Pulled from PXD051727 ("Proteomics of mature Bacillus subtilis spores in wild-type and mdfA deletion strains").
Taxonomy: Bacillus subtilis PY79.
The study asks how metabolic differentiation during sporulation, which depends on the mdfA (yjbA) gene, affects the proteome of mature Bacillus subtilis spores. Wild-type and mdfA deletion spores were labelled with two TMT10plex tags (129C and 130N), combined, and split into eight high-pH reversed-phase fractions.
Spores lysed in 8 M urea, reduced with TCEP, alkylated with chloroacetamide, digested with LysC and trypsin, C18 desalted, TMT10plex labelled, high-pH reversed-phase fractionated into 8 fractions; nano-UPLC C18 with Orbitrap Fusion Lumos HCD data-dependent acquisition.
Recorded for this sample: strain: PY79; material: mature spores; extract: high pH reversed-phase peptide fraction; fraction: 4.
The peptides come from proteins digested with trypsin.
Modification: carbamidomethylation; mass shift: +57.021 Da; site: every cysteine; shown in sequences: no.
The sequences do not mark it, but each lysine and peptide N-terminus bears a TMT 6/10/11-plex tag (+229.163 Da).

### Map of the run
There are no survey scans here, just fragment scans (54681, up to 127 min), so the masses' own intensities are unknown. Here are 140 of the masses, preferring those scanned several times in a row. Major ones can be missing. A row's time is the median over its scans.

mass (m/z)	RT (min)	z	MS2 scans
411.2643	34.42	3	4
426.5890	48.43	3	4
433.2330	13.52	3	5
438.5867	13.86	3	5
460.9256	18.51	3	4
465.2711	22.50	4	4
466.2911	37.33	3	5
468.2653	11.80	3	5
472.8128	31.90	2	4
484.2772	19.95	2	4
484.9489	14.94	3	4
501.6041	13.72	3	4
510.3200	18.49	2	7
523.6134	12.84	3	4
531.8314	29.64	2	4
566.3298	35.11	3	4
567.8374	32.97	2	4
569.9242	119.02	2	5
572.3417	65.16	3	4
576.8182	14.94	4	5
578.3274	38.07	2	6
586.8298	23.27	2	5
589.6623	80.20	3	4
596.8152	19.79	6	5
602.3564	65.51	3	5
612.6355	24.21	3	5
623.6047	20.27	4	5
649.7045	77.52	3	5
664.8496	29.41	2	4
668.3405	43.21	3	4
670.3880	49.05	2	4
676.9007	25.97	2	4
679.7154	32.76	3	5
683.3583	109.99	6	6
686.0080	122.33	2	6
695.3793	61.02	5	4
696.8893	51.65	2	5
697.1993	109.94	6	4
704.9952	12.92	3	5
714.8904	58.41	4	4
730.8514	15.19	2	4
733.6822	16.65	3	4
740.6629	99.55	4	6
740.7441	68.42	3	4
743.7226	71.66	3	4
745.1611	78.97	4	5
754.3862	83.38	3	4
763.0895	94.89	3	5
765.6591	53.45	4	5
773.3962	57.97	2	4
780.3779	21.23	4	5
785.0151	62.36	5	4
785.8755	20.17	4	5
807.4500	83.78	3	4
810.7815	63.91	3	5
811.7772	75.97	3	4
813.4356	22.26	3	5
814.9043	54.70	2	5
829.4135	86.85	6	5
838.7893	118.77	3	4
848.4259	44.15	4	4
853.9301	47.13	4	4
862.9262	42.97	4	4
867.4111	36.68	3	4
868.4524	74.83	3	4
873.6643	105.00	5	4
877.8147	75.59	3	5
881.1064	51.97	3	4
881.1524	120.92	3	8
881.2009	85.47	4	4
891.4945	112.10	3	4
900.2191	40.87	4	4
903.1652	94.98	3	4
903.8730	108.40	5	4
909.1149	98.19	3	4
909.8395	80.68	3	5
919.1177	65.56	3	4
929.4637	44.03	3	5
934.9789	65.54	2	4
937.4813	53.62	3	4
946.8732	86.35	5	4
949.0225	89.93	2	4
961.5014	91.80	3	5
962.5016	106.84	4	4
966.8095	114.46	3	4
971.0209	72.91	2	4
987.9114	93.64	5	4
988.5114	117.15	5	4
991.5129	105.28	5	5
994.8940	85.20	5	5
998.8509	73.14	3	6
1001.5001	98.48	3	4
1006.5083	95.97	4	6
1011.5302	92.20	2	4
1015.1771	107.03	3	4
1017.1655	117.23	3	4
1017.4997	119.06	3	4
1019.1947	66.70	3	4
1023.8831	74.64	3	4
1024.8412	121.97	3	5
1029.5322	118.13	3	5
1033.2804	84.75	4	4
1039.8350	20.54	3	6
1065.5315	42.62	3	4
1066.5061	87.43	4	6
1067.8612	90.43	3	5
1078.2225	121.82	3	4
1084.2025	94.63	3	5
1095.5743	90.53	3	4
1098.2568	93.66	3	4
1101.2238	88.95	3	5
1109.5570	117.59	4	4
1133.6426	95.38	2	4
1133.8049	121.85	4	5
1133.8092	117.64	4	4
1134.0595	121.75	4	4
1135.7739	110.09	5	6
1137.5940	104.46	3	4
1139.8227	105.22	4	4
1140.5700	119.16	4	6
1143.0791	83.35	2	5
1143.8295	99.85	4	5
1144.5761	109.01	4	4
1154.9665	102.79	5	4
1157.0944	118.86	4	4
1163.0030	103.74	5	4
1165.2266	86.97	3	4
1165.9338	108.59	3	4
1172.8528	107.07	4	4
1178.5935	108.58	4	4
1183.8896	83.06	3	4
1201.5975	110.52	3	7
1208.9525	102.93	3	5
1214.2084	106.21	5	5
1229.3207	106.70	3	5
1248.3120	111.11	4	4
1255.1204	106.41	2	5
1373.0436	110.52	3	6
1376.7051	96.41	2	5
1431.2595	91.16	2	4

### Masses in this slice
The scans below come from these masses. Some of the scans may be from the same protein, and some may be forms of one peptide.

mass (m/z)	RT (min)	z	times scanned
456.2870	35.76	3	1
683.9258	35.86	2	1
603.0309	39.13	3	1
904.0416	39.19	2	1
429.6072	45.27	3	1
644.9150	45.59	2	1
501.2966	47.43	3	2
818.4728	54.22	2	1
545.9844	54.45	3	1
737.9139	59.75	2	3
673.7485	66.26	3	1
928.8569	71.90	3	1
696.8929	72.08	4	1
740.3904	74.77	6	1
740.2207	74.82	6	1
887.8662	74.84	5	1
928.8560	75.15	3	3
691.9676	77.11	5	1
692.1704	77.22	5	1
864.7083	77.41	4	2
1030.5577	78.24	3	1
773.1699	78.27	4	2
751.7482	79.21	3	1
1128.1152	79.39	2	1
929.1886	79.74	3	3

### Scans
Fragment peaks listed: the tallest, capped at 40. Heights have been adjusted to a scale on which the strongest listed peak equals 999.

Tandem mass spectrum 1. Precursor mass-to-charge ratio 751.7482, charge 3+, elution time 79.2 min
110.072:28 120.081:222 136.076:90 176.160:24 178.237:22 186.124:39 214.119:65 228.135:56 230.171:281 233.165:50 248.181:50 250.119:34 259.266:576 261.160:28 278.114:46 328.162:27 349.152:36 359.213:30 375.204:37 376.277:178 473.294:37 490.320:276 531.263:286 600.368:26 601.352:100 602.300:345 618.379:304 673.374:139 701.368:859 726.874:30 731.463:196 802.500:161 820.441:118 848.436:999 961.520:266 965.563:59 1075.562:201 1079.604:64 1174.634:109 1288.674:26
Call: EGDAVFINVNYAIQNK
Match confidence: high
Other contenders: none close
Peak assignments: imm(F) 120.081 | imm(Y) 136.076 | internal NV-CO 186.124 | internal NV 214.119 | internal IN 228.135 | intact tag 230.171 | internal FI-CO 233.165 | internal NY-CO 250.119 | internal FI 261.160 | internal NY 278.114 | internal NVN 328.162 | internal NYA 349.152 | b1+ 359.213 | internal FIN 375.204 | y1+ 376.277 | y2-NH3+ 473.294 | y2+ 490.320 | b3+ 531.263 | y3-H2O+ 600.368 | y3-NH3+ 601.352 | b4+ 602.300 | y3+ 618.379 | a5+ 673.374 | b5+ 701.368 | y4+ 731.463 | y5+ 802.500 | a6+ 820.441 | b6+ 848.436 | b7+ 961.520 | y6+ 965.563 | b8+ 1075.562 | y7+ 1079.604 | b9+ 1174.634 | b10+ 1288.674

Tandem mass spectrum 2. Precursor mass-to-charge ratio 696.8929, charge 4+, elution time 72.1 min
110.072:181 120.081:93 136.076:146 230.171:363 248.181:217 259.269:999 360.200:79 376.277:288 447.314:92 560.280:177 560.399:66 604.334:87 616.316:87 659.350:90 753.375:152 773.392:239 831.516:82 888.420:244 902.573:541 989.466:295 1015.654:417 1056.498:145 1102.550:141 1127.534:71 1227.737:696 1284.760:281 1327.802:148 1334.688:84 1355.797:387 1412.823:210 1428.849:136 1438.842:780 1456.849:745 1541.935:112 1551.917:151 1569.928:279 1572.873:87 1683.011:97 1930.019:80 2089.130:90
Call: SLKDLPDGATIILTN(deam)NVAEQGR
Match confidence: high
Other contenders: none close
Peak assignments: intact tag 230.171 | y3+ 360.200 | y5+ 560.280 | y6+ 659.350 | y7+ 773.392 | y8+ 888.420 | b4+ 902.573 | y9+ 989.466 | b5+ 1015.654 | y10+ 1102.550 | b7+ 1227.737 | b8+ 1284.760 | a9+ 1327.802 | b9+ 1355.797 | a10+ 1428.849 | b10-H2O+ 1438.842 | b10+ 1456.849 | a11+ 1541.935 | b11-H2O+ 1551.917 | b11+ 1569.928 | b12+ 1683.011

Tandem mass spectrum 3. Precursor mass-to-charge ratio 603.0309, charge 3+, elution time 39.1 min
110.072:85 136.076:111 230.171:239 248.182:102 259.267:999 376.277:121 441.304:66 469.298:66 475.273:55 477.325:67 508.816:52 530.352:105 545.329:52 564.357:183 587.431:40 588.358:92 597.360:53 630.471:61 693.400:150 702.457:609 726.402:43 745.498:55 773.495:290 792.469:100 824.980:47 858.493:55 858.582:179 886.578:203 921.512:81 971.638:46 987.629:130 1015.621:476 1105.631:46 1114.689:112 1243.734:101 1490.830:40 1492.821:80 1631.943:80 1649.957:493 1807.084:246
Call: KDAIEVESTK
Match confidence: high
Other contenders: none close
Peak assignments: intact tag 230.171 | y1+ 376.277 | y2+ 477.325 | y3+ 564.357 | b1+ 587.431 | precursor-NH3+++ 597.360 | y4+ 693.400 | b2+ 702.457 | a3+ 745.498 | b3+ 773.495 | y5+ 792.469 | a4+ 858.582 | b4+ 886.578 | y6+ 921.512 | a5+ 987.629 | b5+ 1015.621 | y8+ 1105.631 | b6+ 1114.689 | b7+ 1243.734 | precursor+ 1807.084

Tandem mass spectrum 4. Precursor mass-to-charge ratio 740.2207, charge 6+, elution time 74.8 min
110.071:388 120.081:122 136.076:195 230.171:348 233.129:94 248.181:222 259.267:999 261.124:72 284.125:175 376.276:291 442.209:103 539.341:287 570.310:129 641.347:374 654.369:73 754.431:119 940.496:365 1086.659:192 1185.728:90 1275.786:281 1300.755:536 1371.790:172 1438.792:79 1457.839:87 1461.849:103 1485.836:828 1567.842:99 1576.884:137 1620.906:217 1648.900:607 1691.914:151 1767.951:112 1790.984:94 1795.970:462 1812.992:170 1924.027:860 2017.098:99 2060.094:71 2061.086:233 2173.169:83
Call: ALADKEVDANYFQHIPYLEQEM(ox)KENTDYK with an M+1 precursor
Match confidence: medium
Other contenders: ALADKEVDANYFQHIPYLEQEM(ox)KEN(deam)TDYK, very low; ALADKEVDANYFQHIPYLEQ(deam)EM(ox)KENTDYK, very low
The 1 Da shift has two readings: isotope or deamidation.
Peak assignments, assuming the first: imm(H) 110.071 | imm(F) 120.081 | imm(Y) 136.076 | intact tag 230.171 | internal PY-CO 233.129 | internal PY 261.124 | y1+ 376.276 | y2+ 539.341 | y3+ 654.369 | b6+ 1086.659 | b7+ 1185.728 | b8+ 1300.755 | b9+ 1371.790 | y8-CH4SO+ 1438.792 | a10+ 1457.839 | b10+ 1485.836 | y9-CH4SO+ 1567.842 | a11+ 1620.906 | b11+ 1648.900 | b12+ 1795.970 | b13+ 1924.027 | b14+ 2061.086

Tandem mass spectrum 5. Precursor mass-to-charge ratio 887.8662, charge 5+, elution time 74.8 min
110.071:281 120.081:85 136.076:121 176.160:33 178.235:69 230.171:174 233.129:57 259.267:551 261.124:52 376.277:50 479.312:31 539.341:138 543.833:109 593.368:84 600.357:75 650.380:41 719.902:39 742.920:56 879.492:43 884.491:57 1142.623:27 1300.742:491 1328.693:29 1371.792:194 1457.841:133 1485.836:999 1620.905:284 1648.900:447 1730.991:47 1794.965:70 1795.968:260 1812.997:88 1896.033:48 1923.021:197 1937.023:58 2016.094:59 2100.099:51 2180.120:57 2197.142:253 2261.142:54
Call: ALADKEVDANYFQHIPYLEQEM(ox)KENTDYK
Match confidence: fairly high
Other contenders: none close
Peak assignments: imm(H) 110.071 | imm(F) 120.081 | imm(Y) 136.076 | intact tag 230.171 | internal PY-CO 233.129 | internal PY 261.124 | y1+ 376.277 | b5++ 479.312 | y2+ 539.341 | b6++ 543.833 | b7++ 593.368 | b4+ 600.357 | b9+ 1371.792 | a10+ 1457.841 | b10+ 1485.836 | a11+ 1620.905 | b11+ 1648.900 | b12+ 1795.968

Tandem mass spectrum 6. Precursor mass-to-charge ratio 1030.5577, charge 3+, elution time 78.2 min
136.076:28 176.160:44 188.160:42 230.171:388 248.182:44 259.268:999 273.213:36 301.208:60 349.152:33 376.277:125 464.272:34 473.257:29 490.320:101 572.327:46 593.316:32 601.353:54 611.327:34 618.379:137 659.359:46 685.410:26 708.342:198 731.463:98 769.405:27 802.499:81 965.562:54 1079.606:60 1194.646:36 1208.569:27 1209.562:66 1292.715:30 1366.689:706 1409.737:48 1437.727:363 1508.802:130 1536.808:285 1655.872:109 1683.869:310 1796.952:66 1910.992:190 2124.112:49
Call: AYEN(deam)KEGDAVFINVNYAIQNK with an M+1 precursor
Match confidence: fairly high
Other contenders: none close
Peak assignments: imm(Y) 136.076 | intact tag 230.171 | a1+ 273.213 | b1+ 301.208 | internal NYA 349.152 | y1+ 376.277 | b2+ 464.272 | y2+ 490.320 | b3+ 593.316 | y3-NH3+ 601.353 | y3+ 618.379 | internal N(deam)KEG 659.359 | b4+ 708.342 | y4+ 731.463 | y5+ 802.499 | y6+ 965.562 | y7+ 1079.606 | b6+ 1194.646 | y9+ 1292.715 | b8+ 1366.689 | a9+ 1409.737 | b9+ 1437.727 | a10+ 1508.802 | b10+ 1536.808 | a11+ 1655.872 | b11+ 1683.869 | b12+ 1796.952 | b13+ 1910.992 | b15+ 2124.112

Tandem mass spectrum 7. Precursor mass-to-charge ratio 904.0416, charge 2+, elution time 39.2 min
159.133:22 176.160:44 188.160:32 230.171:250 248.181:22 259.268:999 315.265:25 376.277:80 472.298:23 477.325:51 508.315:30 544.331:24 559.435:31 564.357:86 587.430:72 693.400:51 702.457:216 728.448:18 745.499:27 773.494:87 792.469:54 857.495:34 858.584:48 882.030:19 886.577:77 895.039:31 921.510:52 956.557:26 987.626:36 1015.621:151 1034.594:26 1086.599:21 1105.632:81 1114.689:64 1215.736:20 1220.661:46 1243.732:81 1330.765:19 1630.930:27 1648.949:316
The same neutral mass as scan 3, at another charge and at about the same time. The peaks in common include scan 3's b7+, y1+, y2+, y3+, y4+, y5+, y6+ and y8+.
Call: KDAIEVESTK
Match confidence: high
Other contenders: none close
Peak assignments: intact tag 230.171 | y1+ 376.277 | y2+ 477.325 | b5++ 508.315 | a1+ 559.435 | y3+ 564.357 | b1+ 587.430 | y4+ 693.400 | b2+ 702.457 | a3+ 745.499 | b3+ 773.494 | y5+ 792.469 | a4+ 858.584 | b4+ 886.577 | precursor-H2O++ 895.039 | y6+ 921.510 | a5+ 987.626 | b5+ 1015.621 | y7+ 1034.594 | y8+ 1105.632 | b6+ 1114.689 | a7+ 1215.736 | y9+ 1220.661 | b7+ 1243.732 | b8+ 1330.765

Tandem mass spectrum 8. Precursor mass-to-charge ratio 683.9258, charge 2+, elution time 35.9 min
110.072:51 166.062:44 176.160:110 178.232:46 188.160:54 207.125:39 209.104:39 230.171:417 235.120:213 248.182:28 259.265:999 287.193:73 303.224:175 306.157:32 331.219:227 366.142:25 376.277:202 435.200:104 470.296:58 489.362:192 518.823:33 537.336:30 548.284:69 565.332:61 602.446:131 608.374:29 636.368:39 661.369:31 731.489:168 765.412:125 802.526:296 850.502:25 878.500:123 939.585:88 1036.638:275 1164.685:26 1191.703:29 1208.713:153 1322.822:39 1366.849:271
Call: TPHAEILK
Match confidence: high
Other contenders: none close
Peak assignments: imm(H) 110.072 | internal PH-CO 207.125 | internal HA 209.104 | intact tag 230.171 | internal PH 235.120 | a1+ 303.224 | internal PHA 306.157 | b1+ 331.219 | y1+ 376.277 | internal PHAE 435.200 | y6++ 470.296 | y2+ 489.362 | y7++ 518.823 | a3+ 537.336 | internal PHAEI 548.284 | b3+ 565.332 | y3+ 602.446 | a4+ 608.374 | b4+ 636.368 | internal PHAEIL 661.369 | y4+ 731.489 | b5+ 765.412 | y5+ 802.526 | a6+ 850.502 | b6+ 878.500 | y6+ 939.585 | y7+ 1036.638 | precursor+ 1366.849

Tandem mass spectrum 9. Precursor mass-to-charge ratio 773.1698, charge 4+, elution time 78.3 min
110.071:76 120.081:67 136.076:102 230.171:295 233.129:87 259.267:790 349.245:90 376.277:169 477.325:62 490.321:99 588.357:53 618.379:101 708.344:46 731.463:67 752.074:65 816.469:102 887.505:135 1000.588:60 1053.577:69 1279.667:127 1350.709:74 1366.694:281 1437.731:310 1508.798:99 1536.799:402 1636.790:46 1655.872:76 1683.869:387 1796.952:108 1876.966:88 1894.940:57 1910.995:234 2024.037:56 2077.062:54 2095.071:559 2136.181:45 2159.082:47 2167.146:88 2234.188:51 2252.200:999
Call: AYEN(deam)KEGDAVFINVNYAIQNK with an M+1 precursor
Match confidence: fairly high
Other contenders: none close
Peak assignments: imm(F) 120.081 | imm(Y) 136.076 | intact tag 230.171 | y1+ 376.277 | y2+ 490.321 | y3+ 618.379 | b4+ 708.344 | y4+ 731.463 | b8+ 1366.694 | b9+ 1437.731 | a10+ 1508.798 | b10+ 1536.799 | a11+ 1655.872 | b11+ 1683.869 | b12+ 1796.952 | b13+ 1910.995

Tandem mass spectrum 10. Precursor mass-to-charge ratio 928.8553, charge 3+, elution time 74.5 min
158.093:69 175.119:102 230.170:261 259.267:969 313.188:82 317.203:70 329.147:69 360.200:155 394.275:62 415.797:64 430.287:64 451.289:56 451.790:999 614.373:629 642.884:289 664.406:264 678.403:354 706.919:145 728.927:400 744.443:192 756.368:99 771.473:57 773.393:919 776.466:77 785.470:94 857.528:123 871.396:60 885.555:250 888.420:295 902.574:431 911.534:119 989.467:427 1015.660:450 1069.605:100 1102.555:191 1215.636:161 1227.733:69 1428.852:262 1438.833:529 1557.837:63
The same neutral mass as scan 2, in a different charge state, but 2 min later. Recurring here: scan 2's b4+, b5+, b7+, y3+, y7+, y8+, y9+ and y10+.
Call: SLKDLPDGATIILTN(deam)NVAEQGR
Match confidence: high
Other contenders: none close
Peak assignments: y1-NH3+ 158.093 | y1+ 175.119 | intact tag 230.170 | b1+ 317.203 | internal N(deam)NV 329.147 | y3+ 360.200 | b3++ 394.275 | b2+ 430.287 | b4++ 451.790 | b7++ 614.373 | b8++ 642.884 | b9++ 678.403 | b10++ 728.927 | y7-NH3+ 756.368 | y7+ 773.393 | b11-H2O++ 776.466 | b11++ 785.470 | y8-NH3+ 871.396 | b4-NH3+ 885.555 | y8+ 888.420 | b4+ 902.574 | y9+ 989.467 | b5+ 1015.660 | y10+ 1102.555 | y11+ 1215.636 | b7+ 1227.733 | b10-H2O+ 1438.833 | y15+ 1557.837

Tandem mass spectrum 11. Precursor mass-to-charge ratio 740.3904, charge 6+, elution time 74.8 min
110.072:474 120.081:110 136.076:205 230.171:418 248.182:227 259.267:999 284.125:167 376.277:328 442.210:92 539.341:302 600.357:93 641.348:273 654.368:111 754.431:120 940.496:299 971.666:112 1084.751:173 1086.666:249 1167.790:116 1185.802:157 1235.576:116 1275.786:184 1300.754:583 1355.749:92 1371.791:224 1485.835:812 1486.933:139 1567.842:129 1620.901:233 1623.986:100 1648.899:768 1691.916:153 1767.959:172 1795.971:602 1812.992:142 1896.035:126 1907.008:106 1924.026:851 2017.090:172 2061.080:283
Call: ALADKEVDANYFQHIPYLEQEM(ox)KENTDYK with an M+2 precursor
Match confidence: fairly high
Other contenders: none close
Peak assignments: imm(H) 110.072 | imm(F) 120.081 | imm(Y) 136.076 | intact tag 230.171 | y1+ 376.277 | y2+ 539.341 | b4+ 600.357 | y3+ 654.368 | b6+ 1086.666 | b8+ 1300.754 | y7+ 1355.749 | b9+ 1371.791 | b10+ 1485.835 | y9-CH4SO+ 1567.842 | a11+ 1620.901 | b11+ 1648.899 | b12+ 1795.971 | a13+ 1896.035 | b13-NH3+ 1907.008 | b13+ 1924.026 | b14+ 2061.080

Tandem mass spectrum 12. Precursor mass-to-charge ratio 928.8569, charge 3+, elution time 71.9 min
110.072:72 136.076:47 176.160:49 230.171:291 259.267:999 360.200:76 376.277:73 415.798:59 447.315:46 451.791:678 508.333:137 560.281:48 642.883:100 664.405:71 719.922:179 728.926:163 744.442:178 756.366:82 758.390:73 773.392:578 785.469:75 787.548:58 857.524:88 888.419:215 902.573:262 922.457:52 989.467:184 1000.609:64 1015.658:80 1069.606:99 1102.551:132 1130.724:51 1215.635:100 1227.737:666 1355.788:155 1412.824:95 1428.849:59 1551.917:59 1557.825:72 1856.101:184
Same precursor as scan 10, but 3 min earlier. The peaks in common include scan 10's b11++, y3+, y7+, y8+, y9+, y10+, y11+ and y15+.
Call: SLKDLPDGATIILTN(deam)NVAEQGR
Match confidence: high
Other contenders: none close
Peak assignments: intact tag 230.171 | y3+ 360.200 | b4++ 451.791 | b5++ 508.333 | y5+ 560.281 | b8++ 642.883 | b10-H2O++ 719.922 | b10++ 728.926 | y7-NH3+ 756.366 | y7+ 773.392 | b11++ 785.469 | b3+ 787.548 | y8+ 888.419 | b4+ 902.573 | y9+ 989.467 | b5+ 1015.658 | y10+ 1102.551 | y11+ 1215.635 | b7+ 1227.737 | b9+ 1355.788 | b11-H2O+ 1551.917 | y15+ 1557.825

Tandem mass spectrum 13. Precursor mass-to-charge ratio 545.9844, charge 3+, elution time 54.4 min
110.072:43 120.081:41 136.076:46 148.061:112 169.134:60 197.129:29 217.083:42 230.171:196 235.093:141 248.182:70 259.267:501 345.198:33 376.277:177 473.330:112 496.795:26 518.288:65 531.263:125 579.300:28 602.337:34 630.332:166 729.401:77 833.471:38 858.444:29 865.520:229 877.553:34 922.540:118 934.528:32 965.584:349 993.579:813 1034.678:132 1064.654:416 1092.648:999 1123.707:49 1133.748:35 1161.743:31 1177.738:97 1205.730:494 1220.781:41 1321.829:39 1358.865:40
Call: KYDGAVLPVSE
Match confidence: high
Other contenders: none close
Peak assignments: imm(Y) 136.076 | y1+ 148.061 | internal PV-CO 169.134 | internal PV 197.129 | y2-H2O+ 217.083 | intact tag 230.171 | y2+ 235.093 | b3+ 865.520 | b4+ 922.540 | a5+ 965.584 | b5+ 993.579 | a6+ 1064.654 | b6+ 1092.648 | a7+ 1177.738 | b7+ 1205.730

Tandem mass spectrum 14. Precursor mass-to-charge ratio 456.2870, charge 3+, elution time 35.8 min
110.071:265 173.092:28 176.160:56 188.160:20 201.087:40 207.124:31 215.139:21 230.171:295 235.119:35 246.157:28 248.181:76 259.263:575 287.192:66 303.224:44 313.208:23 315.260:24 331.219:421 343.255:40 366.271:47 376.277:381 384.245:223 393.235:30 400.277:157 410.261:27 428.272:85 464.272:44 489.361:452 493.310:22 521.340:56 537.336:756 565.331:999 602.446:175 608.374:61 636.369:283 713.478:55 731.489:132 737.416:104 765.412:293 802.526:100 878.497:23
The same neutral mass as scan 8, in a different charge state and at about the same time. Recurring here: scan 8's b4+, b5+, b6+, y1+, y2+, y3+, y4+ and y5+.
Call: TPHAEILK
Match confidence: high
Other contenders: none close
Peak assignments: imm(H) 110.071 | internal AE-CO 173.092 | internal AE 201.087 | internal PH-CO 207.124 | intact tag 230.171 | internal PH 235.119 | a1+ 303.224 | b1+ 331.219 | y1+ 376.277 | a2+ 400.277 | b2-H2O+ 410.261 | b2+ 428.272 | y2+ 489.361 | a3+ 537.336 | b3+ 565.331 | y3+ 602.446 | a4+ 608.374 | b4+ 636.369 | y4-H2O+ 713.478 | y4+ 731.489 | a5+ 737.416 | b5+ 765.412 | y5+ 802.526 | b6+ 878.497

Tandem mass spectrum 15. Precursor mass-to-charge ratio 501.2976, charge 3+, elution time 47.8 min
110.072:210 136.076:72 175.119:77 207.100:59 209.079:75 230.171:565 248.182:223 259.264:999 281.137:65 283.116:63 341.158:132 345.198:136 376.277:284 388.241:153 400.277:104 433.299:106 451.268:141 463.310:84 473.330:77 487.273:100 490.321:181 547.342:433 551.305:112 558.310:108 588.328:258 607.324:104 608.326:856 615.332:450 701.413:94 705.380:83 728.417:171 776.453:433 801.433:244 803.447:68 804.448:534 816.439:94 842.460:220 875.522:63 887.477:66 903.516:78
Call: ALM(ox)EVLHSK
Match confidence: fairly high
Other contenders: none close
Peak assignments: imm(H) 110.072 | intact tag 230.171 | y1+ 376.277 | y2+ 463.310

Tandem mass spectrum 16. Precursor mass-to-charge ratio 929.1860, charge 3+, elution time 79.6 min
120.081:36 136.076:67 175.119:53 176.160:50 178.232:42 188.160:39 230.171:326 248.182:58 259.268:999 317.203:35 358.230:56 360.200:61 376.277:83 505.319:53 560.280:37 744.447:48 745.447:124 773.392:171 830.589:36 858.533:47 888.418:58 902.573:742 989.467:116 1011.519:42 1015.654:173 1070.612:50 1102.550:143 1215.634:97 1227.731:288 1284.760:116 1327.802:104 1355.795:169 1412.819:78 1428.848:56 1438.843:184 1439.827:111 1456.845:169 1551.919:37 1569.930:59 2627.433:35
Call: SLKDLPDGATIILTN(deam)NVAEQGR with an M+1 precursor
Match confidence: fairly high
Other contenders: none close
Peak assignments: y1+ 175.119 | intact tag 230.171 | b1+ 317.203 | y3+ 360.200 | y5+ 560.280 | y7+ 773.392 | y8+ 888.418 | b4+ 902.573 | y9+ 989.467 | b5+ 1015.654 | y10+ 1102.550 | y11+ 1215.634 | b7+ 1227.731 | b8+ 1284.760 | a9+ 1327.802 | b9+ 1355.795 | a10+ 1428.848 | b10-H2O+ 1438.843 | b10-NH3+ 1439.827 | b10+ 1456.845 | b11-H2O+ 1551.919 | b11+ 1569.930

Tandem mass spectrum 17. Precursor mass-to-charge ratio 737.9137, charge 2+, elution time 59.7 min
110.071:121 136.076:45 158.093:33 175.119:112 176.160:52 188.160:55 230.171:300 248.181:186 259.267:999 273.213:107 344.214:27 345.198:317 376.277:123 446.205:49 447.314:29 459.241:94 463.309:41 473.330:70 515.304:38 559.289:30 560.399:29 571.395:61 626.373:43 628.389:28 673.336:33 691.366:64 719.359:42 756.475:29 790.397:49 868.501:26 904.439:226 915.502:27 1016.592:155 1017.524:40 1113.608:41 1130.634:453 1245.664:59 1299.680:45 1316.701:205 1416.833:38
Call: N(deam)NPYANIIAVR
Match confidence: high
Other contenders: none close
Peak assignments: imm(Y) 136.076 | y1-NH3+ 158.093 | y1+ 175.119 | intact tag 230.171 | b1+ 345.198 | internal NPYA 446.205 | b2+ 459.241 | internal PYANI 559.289 | y5+ 571.395 | a4+ 691.366 | b4+ 719.359 | y7+ 756.475 | b5+ 790.397 | b6+ 904.439 | y9+ 1016.592 | b7+ 1017.524 | y10-NH3+ 1113.608 | y10+ 1130.634

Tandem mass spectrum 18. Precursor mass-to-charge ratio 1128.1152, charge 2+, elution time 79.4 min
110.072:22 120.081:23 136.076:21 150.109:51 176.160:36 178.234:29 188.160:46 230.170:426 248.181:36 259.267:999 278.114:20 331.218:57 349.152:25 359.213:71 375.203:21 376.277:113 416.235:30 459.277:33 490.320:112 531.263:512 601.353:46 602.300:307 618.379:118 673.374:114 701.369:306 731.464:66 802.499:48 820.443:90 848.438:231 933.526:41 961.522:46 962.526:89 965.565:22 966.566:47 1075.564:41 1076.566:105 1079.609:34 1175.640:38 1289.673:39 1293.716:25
Call: EGDAVFIN(deam)VNYAIQNK with an M+1 precursor
Match confidence: low
Other contenders: EGDAVFINVNYAIQNK with an M+2 precursor, very low; EGDAVFINVN(deam)YAIQNK with an M+1 precursor, very low
The 1 Da shift has two readings: isotope or deamidation.
Peak assignments, assuming the first: imm(F) 120.081 | imm(Y) 136.076 | intact tag 230.170 | internal NY 278.114 | a1+ 331.218 | internal NYA 349.152 | b1+ 359.213 | y1+ 376.277 | b2+ 416.235 | y2+ 490.320 | b3+ 531.263 | y3-NH3+ 601.353 | b4+ 602.300 | y3+ 618.379 | a5+ 673.374 | b5+ 701.369 | y4+ 731.464 | y5+ 802.499 | a6+ 820.443 | b6+ 848.438 | a7+ 933.526 | b7+ 961.522 | b7+ iso1 962.526 | y6+ 965.565 | y6+ iso1 966.566 | y7+ 1079.609 | b10+ 1289.673

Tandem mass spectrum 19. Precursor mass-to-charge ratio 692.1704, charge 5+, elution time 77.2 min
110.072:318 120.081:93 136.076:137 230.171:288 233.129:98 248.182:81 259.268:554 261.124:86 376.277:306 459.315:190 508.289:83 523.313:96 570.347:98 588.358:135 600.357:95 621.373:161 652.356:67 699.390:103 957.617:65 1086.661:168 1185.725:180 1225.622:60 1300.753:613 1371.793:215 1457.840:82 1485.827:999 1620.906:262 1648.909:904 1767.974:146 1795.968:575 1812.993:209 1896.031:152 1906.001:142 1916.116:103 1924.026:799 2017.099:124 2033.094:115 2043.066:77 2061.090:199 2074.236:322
Call: ALADKEVDANYFQHIPYLEQEM(ox)K with an M+1 precursor
Match confidence: high
Other contenders: none close
Peak assignments: imm(H) 110.072 | imm(F) 120.081 | imm(Y) 136.076 | intact tag 230.171 | internal PY-CO 233.129 | internal PY 261.124 | y1+ 376.277 | y2-CH4SO+ 459.315 | y2+ 523.313 | y3-CH4SO+ 588.358 | b4+ 600.357 | y3+ 652.356 | b5+ 957.617 | b6+ 1086.661 | b7+ 1185.725 | b8+ 1300.753 | b9+ 1371.793 | a10+ 1457.840 | b10+ 1485.827 | a11+ 1620.906 | b11+ 1648.909 | a12+ 1767.974 | b12+ 1795.968 | a13+ 1896.031 | b13-H2O+ 1906.001 | b13+ 1924.026 | a14+ 2033.094 | b14-H2O+ 2043.066 | b14+ 2061.090

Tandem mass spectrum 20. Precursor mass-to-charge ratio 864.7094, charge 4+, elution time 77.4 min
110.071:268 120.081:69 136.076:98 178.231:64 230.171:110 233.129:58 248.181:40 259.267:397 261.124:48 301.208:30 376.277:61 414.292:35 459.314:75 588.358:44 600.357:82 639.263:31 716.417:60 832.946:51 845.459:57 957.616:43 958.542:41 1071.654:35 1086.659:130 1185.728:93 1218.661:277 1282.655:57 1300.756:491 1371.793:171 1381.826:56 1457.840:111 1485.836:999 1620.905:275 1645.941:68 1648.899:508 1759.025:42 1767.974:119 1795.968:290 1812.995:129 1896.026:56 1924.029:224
Against scan 5, the neutral mass is about 979.49 Da lighter. Shared peaks include scan 5's b4+, b9+, b10+, b11+, b12+ and y1+.
Call: ALADKEVDANYFQHIPYLEQEM(ox)K
Match confidence: high
Other contenders: none close
Peak assignments: imm(H) 110.071 | imm(F) 120.081 | imm(Y) 136.076 | intact tag 230.171 | internal PY-CO 233.129 | internal PY 261.124 | b1+ 301.208 | y1+ 376.277 | b2+ 414.292 | y2-CH4SO+ 459.314 | y3-CH4SO+ 588.358 | b4+ 600.357 | y4-CH4SO+ 716.417 | y5-CH4SO+ 845.459 | b5+ 957.616 | y6-CH4SO+ 958.542 | b6+ 1086.659 | b7+ 1185.728 | y8-CH4SO+ 1218.661 | y8+ 1282.655 | b8+ 1300.756 | b9+ 1371.793 | a10+ 1457.840 | b10+ 1485.836 | a11+ 1620.905 | b11+ 1648.899 | a12+ 1767.974 | b12+ 1795.968 | a13+ 1896.026 | b13+ 1924.029

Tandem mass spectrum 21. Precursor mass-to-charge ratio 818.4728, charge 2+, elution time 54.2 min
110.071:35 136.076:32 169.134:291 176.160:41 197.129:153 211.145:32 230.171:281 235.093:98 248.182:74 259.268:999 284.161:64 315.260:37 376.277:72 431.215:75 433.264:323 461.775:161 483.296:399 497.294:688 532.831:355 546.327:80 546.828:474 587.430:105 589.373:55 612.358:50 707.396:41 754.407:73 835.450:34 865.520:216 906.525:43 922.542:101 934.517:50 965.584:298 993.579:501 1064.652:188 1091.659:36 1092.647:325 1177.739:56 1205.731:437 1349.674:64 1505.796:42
Same neutral mass as scan 13, at another charge and at about the same time. The peaks in common include that scan's b3+, b4+, b5+, b6+, b7+ and y2+.
Call: KYDGAVLPVSE
Match confidence: high
Other contenders: none close
Peak assignments: imm(Y) 136.076 | internal PV-CO 169.134 | internal PV 197.129 | internal LP 211.145 | intact tag 230.171 | y2+ 235.093 | internal PVS 284.161 | y4+ 431.215 | b5++ 497.294 | b6++ 546.828 | b1+ 587.430 | b3+ 865.520 | b4+ 922.542 | a5+ 965.584 | b5+ 993.579 | a6+ 1064.652 | b6+ 1092.647 | a7+ 1177.739 | b7+ 1205.731

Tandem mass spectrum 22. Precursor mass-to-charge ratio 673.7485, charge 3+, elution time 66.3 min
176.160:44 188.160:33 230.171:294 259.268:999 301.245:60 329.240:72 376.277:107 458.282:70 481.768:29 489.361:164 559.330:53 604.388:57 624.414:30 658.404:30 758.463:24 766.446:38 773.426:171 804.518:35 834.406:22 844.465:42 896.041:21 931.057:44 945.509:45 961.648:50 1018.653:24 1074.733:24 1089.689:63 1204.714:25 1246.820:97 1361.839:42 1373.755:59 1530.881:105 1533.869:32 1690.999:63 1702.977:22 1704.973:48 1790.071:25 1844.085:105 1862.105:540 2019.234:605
Call: VETVDATLKDIK
Match confidence: high
Other contenders: none close
Peak assignments: intact tag 230.171 | a1+ 301.245 | b1+ 329.240 | y1+ 376.277 | b2+ 458.282 | y2+ 489.361 | b3+ 559.330 | y3+ 604.388 | b4+ 658.404 | b5+ 773.426 | b6+ 844.465 | b7+ 945.509 | y4+ 961.648 | y5+ 1074.733 | y7+ 1246.820 | y8+ 1361.839 | b10+ 1530.881 | y11+ 1690.999 | precursor+ 2019.234

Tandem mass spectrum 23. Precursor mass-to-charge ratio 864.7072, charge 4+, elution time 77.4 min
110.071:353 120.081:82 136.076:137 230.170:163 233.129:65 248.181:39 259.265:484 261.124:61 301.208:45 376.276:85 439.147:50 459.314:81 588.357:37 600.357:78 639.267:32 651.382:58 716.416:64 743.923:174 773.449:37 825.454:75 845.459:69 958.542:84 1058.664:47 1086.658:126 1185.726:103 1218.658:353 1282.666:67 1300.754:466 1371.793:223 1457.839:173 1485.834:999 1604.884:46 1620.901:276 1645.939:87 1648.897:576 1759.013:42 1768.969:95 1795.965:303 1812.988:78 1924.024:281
Same precursor as scan 20 and at about the same time. Recurring here: scan 20's b8+, b9+, b10+, b11+, b12+, b13+, y1+ and y8+.
Call: ALADKEVDANYFQHIPYLEQEM(ox)K
Match confidence: high
Other contenders: none close
Peak assignments: imm(H) 110.071 | imm(F) 120.081 | imm(Y) 136.076 | intact tag 230.170 | internal PY-CO 233.129 | internal PY 261.124 | b1+ 301.208 | y1+ 376.276 | y2-CH4SO+ 459.314 | y3-CH4SO+ 588.357 | b4+ 600.357 | y4-CH4SO+ 716.416 | y5-CH4SO+ 845.459 | y6-CH4SO+ 958.542 | a6+ 1058.664 | b6+ 1086.658 | b7+ 1185.726 | y8-CH4SO+ 1218.658 | y8+ 1282.666 | b8+ 1300.754 | b9+ 1371.793 | a10+ 1457.839 | b10+ 1485.834 | a11+ 1620.901 | b11+ 1648.897 | b12+ 1795.965 | b13+ 1924.024

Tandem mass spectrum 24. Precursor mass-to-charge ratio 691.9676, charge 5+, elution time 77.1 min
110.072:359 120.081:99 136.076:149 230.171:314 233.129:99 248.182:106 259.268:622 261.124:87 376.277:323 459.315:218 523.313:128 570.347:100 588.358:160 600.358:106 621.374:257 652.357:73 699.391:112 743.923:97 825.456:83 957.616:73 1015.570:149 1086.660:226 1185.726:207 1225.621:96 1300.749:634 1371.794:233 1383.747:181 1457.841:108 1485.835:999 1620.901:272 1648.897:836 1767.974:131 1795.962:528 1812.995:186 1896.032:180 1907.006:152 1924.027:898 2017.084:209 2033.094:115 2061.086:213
Same neutral mass as scan 23, in a different charge state and at about the same time. Shared peaks include that scan's b7+, b8+, b9+, b10+, b11+, b12+, b13+ and y1+.
Call: ALADKEVDANYFQHIPYLEQEM(ox)K
Match confidence: high
Other contenders: none close
Peak assignments: imm(H) 110.072 | imm(F) 120.081 | imm(Y) 136.076 | intact tag 230.171 | internal PY-CO 233.129 | internal PY 261.124 | y1+ 376.277 | y2-CH4SO+ 459.315 | y2+ 523.313 | y3-CH4SO+ 588.358 | b4+ 600.358 | y3+ 652.357 | b5+ 957.616 | b6+ 1086.660 | b7+ 1185.726 | b8+ 1300.749 | b9+ 1371.794 | a10+ 1457.841 | b10+ 1485.835 | a11+ 1620.901 | b11+ 1648.897 | a12+ 1767.974 | b12+ 1795.962 | a13+ 1896.032 | b13-NH3+ 1907.006 | b13+ 1924.027 | a14+ 2033.094 | b14+ 2061.086

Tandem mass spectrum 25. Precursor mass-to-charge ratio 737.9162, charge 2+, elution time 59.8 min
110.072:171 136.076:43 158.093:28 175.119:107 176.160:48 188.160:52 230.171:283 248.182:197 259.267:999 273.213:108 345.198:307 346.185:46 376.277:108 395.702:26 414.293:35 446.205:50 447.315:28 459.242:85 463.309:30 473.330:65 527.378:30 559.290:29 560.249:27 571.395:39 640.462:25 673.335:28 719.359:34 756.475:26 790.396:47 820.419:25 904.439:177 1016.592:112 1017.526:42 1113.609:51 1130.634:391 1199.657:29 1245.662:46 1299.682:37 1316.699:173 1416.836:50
The same precursor as scan 17 and at about the same time. Recurring here: scan 17's b5+, b6+, b7+, y1+, y5+, y7+, y9+ and y10+.
Call: N(deam)NPYANIIAVR
Match confidence: high
Other contenders: none close
Peak assignments: imm(Y) 136.076 | y1-NH3+ 158.093 | y1+ 175.119 | intact tag 230.171 | b1+ 345.198 | internal NPYA 446.205 | b2+ 459.242 | internal PYANI 559.290 | y5+ 571.395 | b4+ 719.359 | y7+ 756.475 | b5+ 790.396 | b6+ 904.439 | y9+ 1016.592 | b7+ 1017.526 | y10-NH3+ 1113.609 | y10+ 1130.634

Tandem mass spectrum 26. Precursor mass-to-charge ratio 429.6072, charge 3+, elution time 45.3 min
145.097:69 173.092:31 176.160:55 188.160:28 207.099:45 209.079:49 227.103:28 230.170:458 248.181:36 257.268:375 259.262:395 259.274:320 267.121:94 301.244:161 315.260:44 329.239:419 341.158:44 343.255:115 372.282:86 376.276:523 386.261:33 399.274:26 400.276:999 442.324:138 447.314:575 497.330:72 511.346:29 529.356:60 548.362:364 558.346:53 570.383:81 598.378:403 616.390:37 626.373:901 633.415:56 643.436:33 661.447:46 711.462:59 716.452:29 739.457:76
Call: VAPELTAK
Match confidence: high
Other contenders: none close
Peak assignments: internal TA-CO 145.097 | internal TA 173.092 | internal PE 227.103 | intact tag 230.170 | a1+ 301.244 | b1+ 329.239 | a2+ 372.282 | y1+ 376.276 | b2+ 400.276 | y2+ 447.314 | b3+ 497.330 | y3+ 548.362 | a4+ 598.378 | b4+ 626.373 | y4-H2O+ 643.436 | y4+ 661.447 | a5+ 711.462 | b5+ 739.457

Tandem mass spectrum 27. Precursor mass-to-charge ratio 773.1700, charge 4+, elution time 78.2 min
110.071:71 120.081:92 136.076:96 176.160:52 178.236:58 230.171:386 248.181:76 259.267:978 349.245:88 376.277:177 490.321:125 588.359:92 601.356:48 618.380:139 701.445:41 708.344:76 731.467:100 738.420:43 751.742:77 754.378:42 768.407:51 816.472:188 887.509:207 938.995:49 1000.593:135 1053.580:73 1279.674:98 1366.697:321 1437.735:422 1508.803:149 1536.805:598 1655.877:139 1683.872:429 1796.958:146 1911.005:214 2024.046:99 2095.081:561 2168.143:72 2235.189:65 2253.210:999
Call: AYEN(deam)KEGDAVFINVNYAIQNK with an M+1 precursor
Match confidence: fairly high
Other contenders: none close
Peak assignments: imm(F) 120.081 | imm(Y) 136.076 | intact tag 230.171 | y1+ 376.277 | y2+ 490.321 | y3-NH3+ 601.356 | y3+ 618.380 | b4+ 708.344 | y4+ 731.467 | b8+ 1366.697 | b9+ 1437.735 | a10+ 1508.803 | b10+ 1536.805 | a11+ 1655.877 | b11+ 1683.872 | b12+ 1796.958 | b13+ 1911.005

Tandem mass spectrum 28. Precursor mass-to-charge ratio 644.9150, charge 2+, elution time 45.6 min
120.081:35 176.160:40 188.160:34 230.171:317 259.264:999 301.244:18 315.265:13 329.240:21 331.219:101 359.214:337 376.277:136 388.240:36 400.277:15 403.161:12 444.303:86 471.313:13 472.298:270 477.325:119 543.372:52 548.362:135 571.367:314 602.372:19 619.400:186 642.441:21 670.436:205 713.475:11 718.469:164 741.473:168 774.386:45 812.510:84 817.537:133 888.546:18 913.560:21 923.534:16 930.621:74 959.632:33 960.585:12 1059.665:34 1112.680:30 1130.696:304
Call: EIVVAATK
Match confidence: high
Other contenders: none close
Peak assignments: intact tag 230.171 | a1+ 331.219 | b1+ 359.214 | y1+ 376.277 | a2+ 444.303 | b2+ 472.298 | y2+ 477.325 | a3+ 543.372 | y3+ 548.362 | b3+ 571.367 | y4-NH3+ 602.372 | y4+ 619.400 | a4+ 642.441 | b4+ 670.436 | a5+ 713.475 | y5+ 718.469 | b5+ 741.473 | b6+ 812.510 | y6+ 817.537 | b7+ 913.560 | y7+ 930.621

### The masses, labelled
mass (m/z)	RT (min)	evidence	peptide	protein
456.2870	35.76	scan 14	TPHAEILK	metQ
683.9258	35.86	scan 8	TPHAEILK	metQ
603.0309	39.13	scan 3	KDAIEVESTK	metQ
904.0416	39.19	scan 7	KDAIEVESTK	metQ
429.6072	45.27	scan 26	VAPELTAK	metQ
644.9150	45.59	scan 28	EIVVAATK	metQ
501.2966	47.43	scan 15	ALM(ox)EVLHSK	metQ
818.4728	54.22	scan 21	KYDGAVLPVSE	metQ
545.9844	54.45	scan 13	KYDGAVLPVSE	metQ
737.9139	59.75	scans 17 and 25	N(deam)NPYANIIAVR	metQ
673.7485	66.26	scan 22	VETVDATLKDIK	metQ
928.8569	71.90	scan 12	SLKDLPDGATIILTN(deam)NVAEQGR	metQ
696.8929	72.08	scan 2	SLKDLPDGATIILTN(deam)NVAEQGR	metQ
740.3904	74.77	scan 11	ALADKEVDANYFQHIPYLEQEM(ox)KENTDYK with an M+2 precursor	metQ
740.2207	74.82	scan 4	ALADKEVDANYFQHIPYLEQEM(ox)KENTDYK with an M+1 precursor (uncertain)	metQ
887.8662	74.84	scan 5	ALADKEVDANYFQHIPYLEQEM(ox)KENTDYK	metQ
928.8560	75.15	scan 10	SLKDLPDGATIILTN(deam)NVAEQGR	metQ
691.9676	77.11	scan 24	ALADKEVDANYFQHIPYLEQEM(ox)K	metQ
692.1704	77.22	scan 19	ALADKEVDANYFQHIPYLEQEM(ox)K with an M+1 precursor	metQ
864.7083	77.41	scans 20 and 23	ALADKEVDANYFQHIPYLEQEM(ox)K	metQ
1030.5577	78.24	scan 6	AYEN(deam)KEGDAVFINVNYAIQNK with an M+1 precursor	metQ
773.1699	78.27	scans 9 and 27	AYEN(deam)KEGDAVFINVNYAIQNK with an M+1 precursor	metQ
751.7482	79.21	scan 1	EGDAVFINVNYAIQNK	metQ
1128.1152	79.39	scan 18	EGDAVFIN(deam)VNYAIQNK with an M+1 precursor (uncertain)	metQ
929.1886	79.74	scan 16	SLKDLPDGATIILTN(deam)NVAEQGR with an M+1 precursor	metQ

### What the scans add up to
- Scans 1, 2, 3, 4, 5, 6, 7, 8, 9, 10, 11, 12, 13, 14, 15, 16, 17, 18, 19, 20, 21, 22, 23, 24, 25, 26, 27 and 28: 13 peptides of Methionine-binding lipoprotein MetQ (metQ, O32167). These scans cover residues 32-47, 74-102, 123-144, 161-172, 183-211, 216-236, 247-255 and 264-274 of its 274 residues.